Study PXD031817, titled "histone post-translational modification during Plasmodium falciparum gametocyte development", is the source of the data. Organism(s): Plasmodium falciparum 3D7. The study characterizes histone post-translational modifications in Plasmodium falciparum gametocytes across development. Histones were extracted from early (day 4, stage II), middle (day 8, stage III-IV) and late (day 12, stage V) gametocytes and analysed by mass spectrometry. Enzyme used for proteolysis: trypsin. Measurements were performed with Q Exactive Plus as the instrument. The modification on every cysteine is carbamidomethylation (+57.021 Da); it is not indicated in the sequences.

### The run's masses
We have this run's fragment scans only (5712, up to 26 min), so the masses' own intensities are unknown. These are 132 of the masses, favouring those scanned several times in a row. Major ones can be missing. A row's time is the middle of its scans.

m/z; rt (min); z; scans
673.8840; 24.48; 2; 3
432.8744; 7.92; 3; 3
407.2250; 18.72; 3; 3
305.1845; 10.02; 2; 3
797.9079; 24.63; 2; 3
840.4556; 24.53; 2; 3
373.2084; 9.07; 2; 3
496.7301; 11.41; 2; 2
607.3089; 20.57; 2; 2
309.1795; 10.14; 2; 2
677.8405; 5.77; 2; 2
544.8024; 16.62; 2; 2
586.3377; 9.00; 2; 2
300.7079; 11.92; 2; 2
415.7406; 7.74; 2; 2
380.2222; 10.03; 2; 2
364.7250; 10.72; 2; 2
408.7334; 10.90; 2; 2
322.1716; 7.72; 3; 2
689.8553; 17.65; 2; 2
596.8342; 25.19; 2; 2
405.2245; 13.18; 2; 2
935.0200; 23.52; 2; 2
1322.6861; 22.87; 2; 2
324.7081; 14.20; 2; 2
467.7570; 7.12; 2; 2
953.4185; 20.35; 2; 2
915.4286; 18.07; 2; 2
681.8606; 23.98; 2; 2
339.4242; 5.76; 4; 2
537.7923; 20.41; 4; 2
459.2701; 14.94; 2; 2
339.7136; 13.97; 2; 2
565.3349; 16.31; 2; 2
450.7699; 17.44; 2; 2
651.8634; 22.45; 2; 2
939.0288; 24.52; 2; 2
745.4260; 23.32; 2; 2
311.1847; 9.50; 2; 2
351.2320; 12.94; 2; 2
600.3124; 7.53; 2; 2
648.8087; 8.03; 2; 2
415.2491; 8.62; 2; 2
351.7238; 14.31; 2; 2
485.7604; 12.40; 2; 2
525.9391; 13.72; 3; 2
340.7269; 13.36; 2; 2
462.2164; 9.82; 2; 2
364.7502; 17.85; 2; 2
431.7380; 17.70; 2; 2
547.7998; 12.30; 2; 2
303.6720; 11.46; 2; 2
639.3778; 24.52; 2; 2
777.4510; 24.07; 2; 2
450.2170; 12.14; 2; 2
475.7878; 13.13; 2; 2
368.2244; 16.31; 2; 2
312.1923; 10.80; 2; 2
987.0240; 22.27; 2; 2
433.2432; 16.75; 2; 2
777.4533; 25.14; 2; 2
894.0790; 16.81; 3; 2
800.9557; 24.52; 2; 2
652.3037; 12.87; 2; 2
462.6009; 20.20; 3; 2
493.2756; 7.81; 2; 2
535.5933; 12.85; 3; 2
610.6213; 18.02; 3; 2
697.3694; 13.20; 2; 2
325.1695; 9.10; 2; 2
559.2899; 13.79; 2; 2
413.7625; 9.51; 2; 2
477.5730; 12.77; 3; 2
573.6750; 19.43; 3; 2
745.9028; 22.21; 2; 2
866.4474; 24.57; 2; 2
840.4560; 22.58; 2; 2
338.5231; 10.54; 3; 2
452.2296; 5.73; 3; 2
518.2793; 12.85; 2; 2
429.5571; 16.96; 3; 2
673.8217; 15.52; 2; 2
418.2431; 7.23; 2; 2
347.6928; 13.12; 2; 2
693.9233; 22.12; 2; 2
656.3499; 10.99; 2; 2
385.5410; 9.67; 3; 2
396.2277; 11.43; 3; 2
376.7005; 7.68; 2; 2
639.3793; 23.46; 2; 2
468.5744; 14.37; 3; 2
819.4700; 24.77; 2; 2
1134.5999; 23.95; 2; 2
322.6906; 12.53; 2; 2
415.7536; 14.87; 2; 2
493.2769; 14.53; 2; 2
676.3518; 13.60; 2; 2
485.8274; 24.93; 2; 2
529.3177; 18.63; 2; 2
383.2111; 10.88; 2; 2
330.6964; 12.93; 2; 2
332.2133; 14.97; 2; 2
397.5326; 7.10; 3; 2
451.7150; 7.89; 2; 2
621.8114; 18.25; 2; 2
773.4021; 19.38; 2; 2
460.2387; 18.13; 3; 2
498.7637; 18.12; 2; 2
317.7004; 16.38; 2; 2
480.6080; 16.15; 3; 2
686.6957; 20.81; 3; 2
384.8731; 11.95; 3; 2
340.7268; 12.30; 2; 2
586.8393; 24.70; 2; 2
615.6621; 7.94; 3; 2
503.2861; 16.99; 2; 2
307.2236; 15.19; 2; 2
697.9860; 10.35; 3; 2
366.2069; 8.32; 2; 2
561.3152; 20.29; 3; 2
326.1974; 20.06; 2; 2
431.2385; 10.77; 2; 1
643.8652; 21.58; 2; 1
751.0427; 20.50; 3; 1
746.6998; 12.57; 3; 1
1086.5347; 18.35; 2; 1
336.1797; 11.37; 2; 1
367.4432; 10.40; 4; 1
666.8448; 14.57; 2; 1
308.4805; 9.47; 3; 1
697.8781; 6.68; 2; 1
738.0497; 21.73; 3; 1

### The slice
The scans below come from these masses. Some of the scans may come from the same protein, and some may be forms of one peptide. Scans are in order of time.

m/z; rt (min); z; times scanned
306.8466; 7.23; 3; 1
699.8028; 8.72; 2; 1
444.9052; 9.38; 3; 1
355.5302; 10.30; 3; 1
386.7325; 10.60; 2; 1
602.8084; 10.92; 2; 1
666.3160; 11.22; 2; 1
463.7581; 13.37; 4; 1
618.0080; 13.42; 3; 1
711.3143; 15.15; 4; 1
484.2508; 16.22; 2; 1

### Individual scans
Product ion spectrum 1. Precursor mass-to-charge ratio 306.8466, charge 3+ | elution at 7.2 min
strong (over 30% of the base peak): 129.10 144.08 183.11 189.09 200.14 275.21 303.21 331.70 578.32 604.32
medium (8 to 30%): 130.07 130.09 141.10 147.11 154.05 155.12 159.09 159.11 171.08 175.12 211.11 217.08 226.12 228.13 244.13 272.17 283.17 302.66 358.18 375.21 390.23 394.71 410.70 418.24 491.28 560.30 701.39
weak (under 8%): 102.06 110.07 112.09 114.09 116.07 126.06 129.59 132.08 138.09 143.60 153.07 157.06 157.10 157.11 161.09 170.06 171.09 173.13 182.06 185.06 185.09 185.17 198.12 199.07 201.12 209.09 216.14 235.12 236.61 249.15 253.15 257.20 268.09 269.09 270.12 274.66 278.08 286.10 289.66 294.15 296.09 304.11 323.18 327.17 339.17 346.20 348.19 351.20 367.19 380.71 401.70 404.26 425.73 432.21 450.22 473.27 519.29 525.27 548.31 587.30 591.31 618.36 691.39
Suggested sequence: INISTDKK
P(correct): 99%
Identified fragments: 147.11 = y1, 275.21 = y2, 390.23 = y3, 491.28 = y4, 578.32 = y5, 289.66 = y5^2, 691.39 = y6, 346.20 = y6^2, 228.13 = b2, 129.10 = y1-H2O, 130.09 = y1-NH3, 257.20 = y2-H2O, 129.59 = y2-NH3^2, 473.27 = y4-H2O, 560.30 = y5-H2O, 394.71 = y7-NH3^2, 211.11 = b2-NH3, 200.14 = a2, 286.10 = internal-STD-H2O, 304.11 = internal-STD, 432.21 = internal-STDK

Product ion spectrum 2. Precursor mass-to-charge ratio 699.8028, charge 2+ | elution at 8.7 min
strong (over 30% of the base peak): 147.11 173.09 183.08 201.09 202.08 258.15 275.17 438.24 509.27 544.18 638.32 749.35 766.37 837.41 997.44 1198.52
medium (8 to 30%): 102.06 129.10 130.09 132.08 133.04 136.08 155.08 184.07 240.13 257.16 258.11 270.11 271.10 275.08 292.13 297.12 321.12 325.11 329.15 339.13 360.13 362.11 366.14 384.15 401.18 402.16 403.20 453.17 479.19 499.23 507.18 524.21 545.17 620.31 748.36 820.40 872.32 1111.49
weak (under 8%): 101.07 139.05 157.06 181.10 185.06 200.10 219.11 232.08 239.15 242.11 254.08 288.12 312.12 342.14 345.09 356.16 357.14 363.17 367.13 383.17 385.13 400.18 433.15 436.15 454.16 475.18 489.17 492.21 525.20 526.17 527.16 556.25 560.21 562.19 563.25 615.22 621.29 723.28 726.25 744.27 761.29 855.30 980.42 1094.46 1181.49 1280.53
Suggested sequence: EASNCAQEAYQK
P(correct): 99%
Identified fragments: 147.11 = y1, 275.17 = y2, 438.24 = y3, 509.27 = y4, 638.32 = y5, 766.37 = y6, 837.41 = y7, 997.44 = y8, 499.23 = y8^2, 1111.49 = y9, 556.25 = y9^2, 1198.52 = y10, 201.09 = b2, 288.12 = b3, 402.16 = b4, 562.19 = b5, 761.29 = b7, 129.10 = y1-H2O, 130.09 = y1-NH3, 257.16 = y2-H2O, 258.15 = y2-NH3, 620.31 = y5-H2O, 621.29 = y5-NH3, 748.36 = y6-H2O, 749.35 = y6-NH3, 980.42 = y8-NH3, 1094.46 = y9-NH3, 1181.49 = y10-NH3, 183.08 = b2-H2O, 270.11 = b3-H2O, 384.15 = b4-H2O, 385.13 = b4-NH3, 544.18 = b5-H2O, 615.22 = b6-H2O, 744.27 = b7-NH3, 872.32 = b8-H2O, 102.06 = a1, 173.09 = a2, 184.07 = internal-SN-H2O, 200.10 = internal-AQ, 202.08 = internal-SN, 232.08 = internal-CA, 258.11 = internal-QE, 275.08 = internal-NC, 292.13 = internal-YQ, 329.15 = internal-AQE, 360.13 = internal-CAQ, 362.11 = internal-SNC, 363.17 = internal-AYQ, 400.18 = internal-AQEA, 433.15 = internal-ASNC, 489.17 = internal-CAQE, 492.21 = internal-QEAY, 101.07 = immonium Q, 133.04 = immonium C(cam), 136.08 = immonium Y

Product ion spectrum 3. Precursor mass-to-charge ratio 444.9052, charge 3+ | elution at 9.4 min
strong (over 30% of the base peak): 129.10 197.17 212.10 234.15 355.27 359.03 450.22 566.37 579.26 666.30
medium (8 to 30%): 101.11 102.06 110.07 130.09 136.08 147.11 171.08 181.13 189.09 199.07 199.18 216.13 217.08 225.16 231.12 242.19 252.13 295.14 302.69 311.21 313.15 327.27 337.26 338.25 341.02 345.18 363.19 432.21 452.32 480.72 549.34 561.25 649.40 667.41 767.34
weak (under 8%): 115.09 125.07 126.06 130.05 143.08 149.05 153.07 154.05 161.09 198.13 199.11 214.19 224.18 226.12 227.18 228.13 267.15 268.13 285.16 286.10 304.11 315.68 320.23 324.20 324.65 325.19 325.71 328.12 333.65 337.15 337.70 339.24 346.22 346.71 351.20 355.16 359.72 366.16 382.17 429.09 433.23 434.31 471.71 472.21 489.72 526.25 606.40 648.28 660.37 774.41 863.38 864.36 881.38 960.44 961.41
Suggested sequence: KLIPNTSESESK
P(correct): 99%
Identified fragments: 147.11 = y1, 234.15 = y2, 363.19 = y3, 450.22 = y4, 579.26 = y5, 666.30 = y6, 333.65 = y6^2, 767.34 = y7, 881.38 = y8, 489.72 = y9^2, 242.19 = b2, 355.27 = b3, 452.32 = b4, 566.37 = b5, 667.41 = b6, 129.10 = y1-H2O, 130.09 = y1-NH3, 216.13 = y2-H2O, 345.18 = y3-H2O, 432.21 = y4-H2O, 561.25 = y5-H2O, 648.28 = y6-H2O, 324.65 = y6-H2O^2, 863.38 = y8-H2O, 864.36 = y8-NH3, 960.44 = y9-H2O, 961.41 = y9-NH3, 480.72 = y9-H2O^2, 224.18 = b2-H2O, 225.16 = b2-NH3, 337.26 = b3-H2O, 338.25 = b3-NH3, 434.31 = b4-H2O, 549.34 = b5-NH3, 649.40 = b6-H2O, 101.11 = a1, 214.19 = a2, 327.27 = a3, 161.09 = internal-TS-CO, 171.08 = internal-TS-H2O, 189.09 = internal-TS, 199.07 = internal-SE-H2O, 199.18 = internal-LI-CO, 212.10 = internal-PN, 217.08 = internal-SE, 227.18 = internal-LI, 286.10 = internal-SES-H2O, 295.14 = internal-PNT-H2O, 304.11 = internal-SES, 313.15 = internal-PNT, 325.19 = internal-IPN, 102.06 = immonium E

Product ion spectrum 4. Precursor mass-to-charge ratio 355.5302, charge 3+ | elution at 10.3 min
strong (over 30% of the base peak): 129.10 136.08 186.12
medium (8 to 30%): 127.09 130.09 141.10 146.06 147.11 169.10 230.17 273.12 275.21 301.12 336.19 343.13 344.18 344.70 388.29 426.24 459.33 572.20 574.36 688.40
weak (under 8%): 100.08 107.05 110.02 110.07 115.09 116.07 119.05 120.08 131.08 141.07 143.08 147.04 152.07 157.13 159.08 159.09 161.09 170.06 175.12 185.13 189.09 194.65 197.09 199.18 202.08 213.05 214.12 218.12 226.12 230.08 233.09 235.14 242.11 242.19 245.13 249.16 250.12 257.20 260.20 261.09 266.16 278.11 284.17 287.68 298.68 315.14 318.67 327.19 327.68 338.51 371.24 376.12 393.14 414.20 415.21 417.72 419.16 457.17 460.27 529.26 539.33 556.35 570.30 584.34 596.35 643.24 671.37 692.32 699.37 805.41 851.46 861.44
Suggested sequence: NVYNDALKK
P(correct): 99%
Identified fragments: 147.11 = y1, 275.21 = y2, 388.29 = y3, 194.65 = y3^2, 459.33 = y4, 230.17 = y4^2, 574.36 = y5, 287.68 = y5^2, 688.40 = y6, 344.70 = y6^2, 851.46 = y7, 426.24 = y7^2, 214.12 = b2, 129.10 = y1-H2O, 130.09 = y1-NH3, 257.20 = y2-H2O, 556.35 = y5-H2O, 671.37 = y6-NH3, 336.19 = y6-NH3^2, 417.72 = y7-NH3^2, 197.09 = b2-NH3, 186.12 = a2, 157.13 = internal-AL-CO, 185.13 = internal-AL, 202.08 = internal-ND-CO, 230.08 = internal-ND, 242.19 = internal-LK, 250.12 = internal-YN-CO, 278.11 = internal-YN, 301.12 = internal-NDA, 393.14 = internal-YND, 414.20 = internal-NDAL, 136.08 = immonium Y

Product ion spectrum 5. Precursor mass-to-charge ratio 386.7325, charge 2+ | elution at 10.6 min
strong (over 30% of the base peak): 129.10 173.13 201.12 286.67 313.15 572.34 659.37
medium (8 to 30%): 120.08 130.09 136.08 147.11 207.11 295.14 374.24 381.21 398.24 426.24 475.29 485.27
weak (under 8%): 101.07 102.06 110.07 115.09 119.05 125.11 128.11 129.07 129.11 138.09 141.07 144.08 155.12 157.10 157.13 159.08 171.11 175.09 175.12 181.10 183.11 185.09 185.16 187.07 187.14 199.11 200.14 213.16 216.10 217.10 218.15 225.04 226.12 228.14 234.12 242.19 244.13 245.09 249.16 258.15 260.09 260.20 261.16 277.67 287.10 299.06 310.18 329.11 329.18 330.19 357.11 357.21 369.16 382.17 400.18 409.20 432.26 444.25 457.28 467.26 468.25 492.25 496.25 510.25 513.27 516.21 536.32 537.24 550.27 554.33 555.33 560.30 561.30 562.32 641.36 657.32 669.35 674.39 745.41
Suggested sequence: ISPTNIK
P(correct): 99%
Identified fragments: 147.11 = y1, 260.20 = y2, 374.24 = y3, 475.29 = y4, 572.34 = y5, 286.67 = y5^2, 659.37 = y6, 330.19 = y6^2, 201.12 = b2, 513.27 = b5, 129.10 = y1-H2O, 130.09 = y1-NH3, 242.19 = y2-H2O, 357.21 = y3-NH3, 457.28 = y4-H2O, 554.33 = y5-H2O, 277.67 = y5-H2O^2, 641.36 = y6-H2O, 183.11 = b2-H2O, 381.21 = b4-H2O, 173.13 = a2, 485.27 = a5, 157.10 = internal-SP-CO, 171.11 = internal-PT-CO, 181.10 = internal-PT-H2O, 185.09 = internal-SP, 199.11 = internal-PT, 200.14 = internal-NI-CO, 216.10 = internal-TN, 228.14 = internal-NI, 295.14 = internal-PTN-H2O, 313.15 = internal-PTN, 329.18 = internal-TNI, 400.18 = internal-SPTN, 426.24 = internal-PTNI

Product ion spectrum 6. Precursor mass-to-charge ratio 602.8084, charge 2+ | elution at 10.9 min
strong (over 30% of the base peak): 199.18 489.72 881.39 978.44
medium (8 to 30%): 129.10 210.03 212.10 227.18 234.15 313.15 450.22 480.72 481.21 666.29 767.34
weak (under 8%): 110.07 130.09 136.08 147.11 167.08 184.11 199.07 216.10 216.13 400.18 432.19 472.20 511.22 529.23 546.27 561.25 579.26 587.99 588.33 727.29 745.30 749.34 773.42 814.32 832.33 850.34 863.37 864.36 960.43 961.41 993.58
Against scan 3, this peptide measures about 128.09 Da lighter. The peaks in common include that scan's y1, y2, y4, y5, y6, y7, y8 and y9^2. Shifted by that mass: that scan's b3 to 227.18 (b2 here).
Suggested sequence: LIPNTSESESK
P(correct): 99%
Identified fragments: 147.11 = y1, 234.15 = y2, 450.22 = y4, 579.26 = y5, 666.29 = y6, 767.34 = y7, 881.39 = y8, 978.44 = y9, 489.72 = y9^2, 546.27 = y10^2, 227.18 = b2, 129.10 = y1-H2O, 130.09 = y1-NH3, 216.13 = y2-H2O, 561.25 = y5-H2O, 749.34 = y7-H2O, 863.37 = y8-H2O, 864.36 = y8-NH3, 432.19 = y8-H2O^2, 960.43 = y9-H2O, 961.41 = y9-NH3, 480.72 = y9-H2O^2, 481.21 = y9-NH3^2, 199.18 = a2, 184.11 = internal-PN-CO, 212.10 = internal-PN, 216.10 = internal-NT, 313.15 = internal-PNT, 400.18 = internal-PNTS, 529.23 = internal-PNTSE

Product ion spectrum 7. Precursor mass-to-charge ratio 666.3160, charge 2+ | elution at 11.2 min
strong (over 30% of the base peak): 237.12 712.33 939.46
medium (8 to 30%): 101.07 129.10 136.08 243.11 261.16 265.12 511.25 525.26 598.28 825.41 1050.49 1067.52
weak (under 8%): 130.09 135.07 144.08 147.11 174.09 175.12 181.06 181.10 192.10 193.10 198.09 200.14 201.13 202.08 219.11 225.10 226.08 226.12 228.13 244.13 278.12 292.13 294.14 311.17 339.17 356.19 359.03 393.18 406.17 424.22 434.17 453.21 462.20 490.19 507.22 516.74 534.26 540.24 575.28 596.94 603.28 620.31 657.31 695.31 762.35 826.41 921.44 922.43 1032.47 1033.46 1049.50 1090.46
Suggested sequence: TYQNINSSYNK
P(correct): 99%
Identified fragments: 147.11 = y1, 261.16 = y2, 424.22 = y3, 511.25 = y4, 598.28 = y5, 712.33 = y6, 825.41 = y7, 939.46 = y8, 1067.52 = y9, 534.26 = y9^2, 265.12 = b2, 393.18 = b3, 507.22 = b4, 620.31 = b5, 129.10 = y1-H2O, 130.09 = y1-NH3, 244.13 = y2-NH3, 695.31 = y6-NH3, 921.44 = y8-H2O, 922.43 = y8-NH3, 1049.50 = y9-H2O, 1050.49 = y9-NH3, 525.26 = y9-H2O^2, 490.19 = b4-NH3, 603.28 = b5-NH3, 237.12 = a2, 657.31 = p-H2O^2, 200.14 = internal-NI-CO, 202.08 = internal-NS, 228.13 = internal-NI, 243.11 = internal-QN, 278.12 = internal-YN, 292.13 = internal-YQ, 356.19 = internal-QNI, 406.17 = internal-YQN, 101.07 = immonium Q, 136.08 = immonium Y

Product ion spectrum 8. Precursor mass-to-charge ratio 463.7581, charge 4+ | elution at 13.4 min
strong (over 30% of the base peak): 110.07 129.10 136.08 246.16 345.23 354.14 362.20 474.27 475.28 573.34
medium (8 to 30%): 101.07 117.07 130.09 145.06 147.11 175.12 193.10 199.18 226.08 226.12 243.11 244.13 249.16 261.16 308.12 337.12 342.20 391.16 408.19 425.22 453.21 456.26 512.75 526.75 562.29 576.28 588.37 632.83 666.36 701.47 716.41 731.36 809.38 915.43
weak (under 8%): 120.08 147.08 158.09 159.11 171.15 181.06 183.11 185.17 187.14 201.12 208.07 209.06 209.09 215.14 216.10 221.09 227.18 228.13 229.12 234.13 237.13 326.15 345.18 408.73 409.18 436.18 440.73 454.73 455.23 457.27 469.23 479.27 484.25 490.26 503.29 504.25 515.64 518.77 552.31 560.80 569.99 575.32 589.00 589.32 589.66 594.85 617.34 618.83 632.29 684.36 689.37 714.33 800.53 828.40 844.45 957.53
Suggested sequence: SGYIDKNHHVILLTNK
P(correct): 99%
Identified fragments: 147.11 = y1, 261.16 = y2, 362.20 = y3, 588.37 = y5, 800.53 = y7, 594.85 = y10^2, 716.41 = y12^2, 515.64 = y13^3, 569.99 = y14^3, 589.00 = y15^3, 145.06 = b2, 308.12 = b3, 915.43 = b8, 526.75 = b9^2, 576.28 = b10^2, 632.83 = b11^2, 689.37 = b12^2, 129.10 = y1-H2O, 130.09 = y1-NH3, 244.13 = y2-NH3, 345.18 = y3-NH3, 457.27 = y4-H2O, 844.45 = b15-H2O^2, 117.07 = a2, 110.07 = immonium H, 136.08 = immonium Y

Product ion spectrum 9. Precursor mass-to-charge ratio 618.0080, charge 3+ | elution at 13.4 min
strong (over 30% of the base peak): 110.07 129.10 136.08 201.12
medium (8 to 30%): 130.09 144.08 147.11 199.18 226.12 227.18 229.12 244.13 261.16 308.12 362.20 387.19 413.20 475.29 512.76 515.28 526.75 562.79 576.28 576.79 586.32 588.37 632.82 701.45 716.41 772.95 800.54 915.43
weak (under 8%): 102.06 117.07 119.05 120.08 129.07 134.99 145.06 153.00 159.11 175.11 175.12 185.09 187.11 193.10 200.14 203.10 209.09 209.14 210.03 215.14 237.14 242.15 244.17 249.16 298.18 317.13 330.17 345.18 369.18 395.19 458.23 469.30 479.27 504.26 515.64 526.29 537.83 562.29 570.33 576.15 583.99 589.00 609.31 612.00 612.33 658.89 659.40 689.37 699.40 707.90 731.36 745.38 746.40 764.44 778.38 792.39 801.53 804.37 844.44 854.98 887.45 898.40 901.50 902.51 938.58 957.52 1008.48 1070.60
The same neutral mass as scan 8, in a different charge state and at about the same time. Recurring here: that scan's y1, y2, y3, y5, y7, y12^2, y13^3 and y15^3.
Suggested sequence: SGYIDKNHHVILLTNK
P(correct): 99%
Identified fragments: 147.11 = y1, 261.16 = y2, 362.20 = y3, 475.29 = y4, 588.37 = y5, 701.45 = y6, 800.54 = y7, 469.30 = y8^2, 537.83 = y9^2, 658.89 = y11^2, 716.41 = y12^2, 772.95 = y13^2, 515.64 = y13^3, 589.00 = y15^3, 145.06 = b2, 308.12 = b3, 778.38 = b7, 915.43 = b8, 458.23 = b8^2, 526.75 = b9^2, 576.28 = b10^2, 632.82 = b11^2, 689.37 = b12^2, 129.10 = y1-H2O, 130.09 = y1-NH3, 244.13 = y2-NH3, 345.18 = y3-NH3, 707.90 = y12-NH3^2, 764.44 = y13-NH3^2, 898.40 = b8-NH3, 844.44 = b15-H2O^2, 117.07 = a2, 612.00 = p-H2O^3, 612.33 = p-NH3^3, 199.18 = internal-IL-CO, 201.12 = internal-ID-CO, 209.14 = internal-HV-CO, 215.14 = internal-LT, 227.18 = internal-IL, 229.12 = internal-ID, 237.14 = internal-HV, 110.07 = immonium H, 136.08 = immonium Y, 576.79 = b10^2 isotope, 659.40 = y11^2 isotope

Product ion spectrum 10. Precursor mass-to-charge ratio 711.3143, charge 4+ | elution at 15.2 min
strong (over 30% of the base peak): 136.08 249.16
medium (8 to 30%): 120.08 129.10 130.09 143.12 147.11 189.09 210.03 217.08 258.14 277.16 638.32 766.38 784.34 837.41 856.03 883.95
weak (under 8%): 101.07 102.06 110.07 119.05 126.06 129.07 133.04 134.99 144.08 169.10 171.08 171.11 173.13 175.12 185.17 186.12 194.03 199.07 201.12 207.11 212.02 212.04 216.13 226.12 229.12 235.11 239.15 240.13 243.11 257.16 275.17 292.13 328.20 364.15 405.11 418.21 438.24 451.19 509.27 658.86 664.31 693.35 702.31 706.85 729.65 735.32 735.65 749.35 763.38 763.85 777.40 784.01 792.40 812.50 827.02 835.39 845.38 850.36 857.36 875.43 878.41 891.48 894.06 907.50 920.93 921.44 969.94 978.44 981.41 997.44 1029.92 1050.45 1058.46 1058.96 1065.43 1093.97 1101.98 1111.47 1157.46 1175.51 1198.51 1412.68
Compared with scan 2, this peptide measures about 1443.64 Da heavier. The peaks in common include scan 2's y3, y4, y5, y6, y7, y8, y9 and y10.
Suggested sequence: YISEFSCDEGKKEASNCAQEAYQK
P(correct): 99%
Identified fragments: 147.11 = y1, 275.17 = y2, 438.24 = y3, 509.27 = y4, 638.32 = y5, 766.38 = y6, 837.41 = y7, 997.44 = y8, 1111.47 = y9, 1198.51 = y10, 763.85 = y13^2, 920.93 = y16^2, 978.44 = y17^2, 1058.46 = y18^2, 1101.98 = y19^2, 1175.51 = y20^2, 784.01 = y20^3, 827.02 = y21^3, 856.03 = y22^3, 277.16 = b2, 735.65 = b19^3, 129.10 = y1-H2O, 130.09 = y1-NH3, 257.16 = y2-H2O, 258.14 = y2-NH3, 749.35 = y6-NH3, 969.94 = y17-NH3^2, 1029.92 = b18-H2O^2, 1093.97 = b19-H2O^2, 249.16 = a2, 173.13 = internal-IS-CO, 186.12 = internal-GK, 189.09 = internal-SE-CO, 199.07 = internal-SE-H2O, 201.12 = internal-IS, 207.11 = internal-FS-CO, 217.08 = internal-SE, 235.11 = internal-FS, 292.13 = internal-YQ, 364.15 = internal-SEF, 405.11 = internal-CDE, 101.07 = immonium Q, 102.06 = immonium E, 120.08 = immonium F, 133.04 = immonium C(cam), 136.08 = immonium Y, 784.34 = y20^3 isotope, 1058.96 = y18^2 isotope

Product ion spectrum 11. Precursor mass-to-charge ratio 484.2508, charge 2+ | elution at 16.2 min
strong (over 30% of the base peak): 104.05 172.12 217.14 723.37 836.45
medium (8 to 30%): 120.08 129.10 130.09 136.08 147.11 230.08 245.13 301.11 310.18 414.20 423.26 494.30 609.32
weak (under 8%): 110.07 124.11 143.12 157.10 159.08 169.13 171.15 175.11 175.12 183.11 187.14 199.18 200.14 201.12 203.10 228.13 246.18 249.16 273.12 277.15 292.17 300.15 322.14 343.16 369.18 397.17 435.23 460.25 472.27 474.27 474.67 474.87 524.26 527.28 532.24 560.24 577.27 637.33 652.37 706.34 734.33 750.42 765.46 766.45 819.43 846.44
Suggested sequence: MLNDALYK
P(correct): 99%
Identified fragments: 147.11 = y1, 310.18 = y2, 423.26 = y3, 494.30 = y4, 609.32 = y5, 723.37 = y6, 836.45 = y7, 245.13 = b2, 129.10 = y1-H2O, 130.09 = y1-NH3, 292.17 = y2-H2O, 706.34 = y6-NH3, 819.43 = y7-NH3, 217.14 = a2, 200.14 = internal-LN-CO, 228.13 = internal-LN, 230.08 = internal-ND, 249.16 = internal-LY-CO, 277.15 = internal-LY, 300.15 = internal-DAL, 301.11 = internal-NDA, 343.16 = internal-LND, 414.20 = internal-LNDA, 104.05 = immonium M, 136.08 = immonium Y

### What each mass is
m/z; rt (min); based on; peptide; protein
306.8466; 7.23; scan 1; INISTDKK; DnaJ protein, putative (Q8IB72)
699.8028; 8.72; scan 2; EASNCAQEAYQK; 14-3-3I
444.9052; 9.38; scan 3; KLIPNTSESESK; 14-3-3I
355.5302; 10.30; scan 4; NVYNDALKK; DnaJ protein, putative (Q8IB72)
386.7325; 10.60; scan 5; ISPTNIK; DnaJ protein, putative (Q8IB72)
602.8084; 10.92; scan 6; LIPNTSESESK; 14-3-3I
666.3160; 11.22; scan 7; TYQNINSSYNK; DnaJ protein, putative (Q8IB72)
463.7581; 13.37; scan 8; SGYIDKNHHVILLTNK; DnaJ protein, putative (Q8IB72)
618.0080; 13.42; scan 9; SGYIDKNHHVILLTNK; DnaJ protein, putative (Q8IB72)
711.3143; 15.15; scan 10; YISEFSCDEGKKEASNCAQEAYQK; 14-3-3I
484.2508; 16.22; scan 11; MLNDALYK; DnaJ protein, putative (Q8IB72)

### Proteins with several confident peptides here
- Scans 1, 4, 5, 7, 8, 9 and 11: 6 peptides of DnaJ protein, putative (PF3D7_0823800, Q8IB72). These scans cover residues 241-248, 304-311, 320-335, 413-428 and 472-482 of its 655 residues.
- Scans 2, 3, 6 and 10: 4 peptides of 14-3-3 protein I (14-3-3I, C0H4V6). These scans cover residues 119-130 and 143-166 of its 262 residues.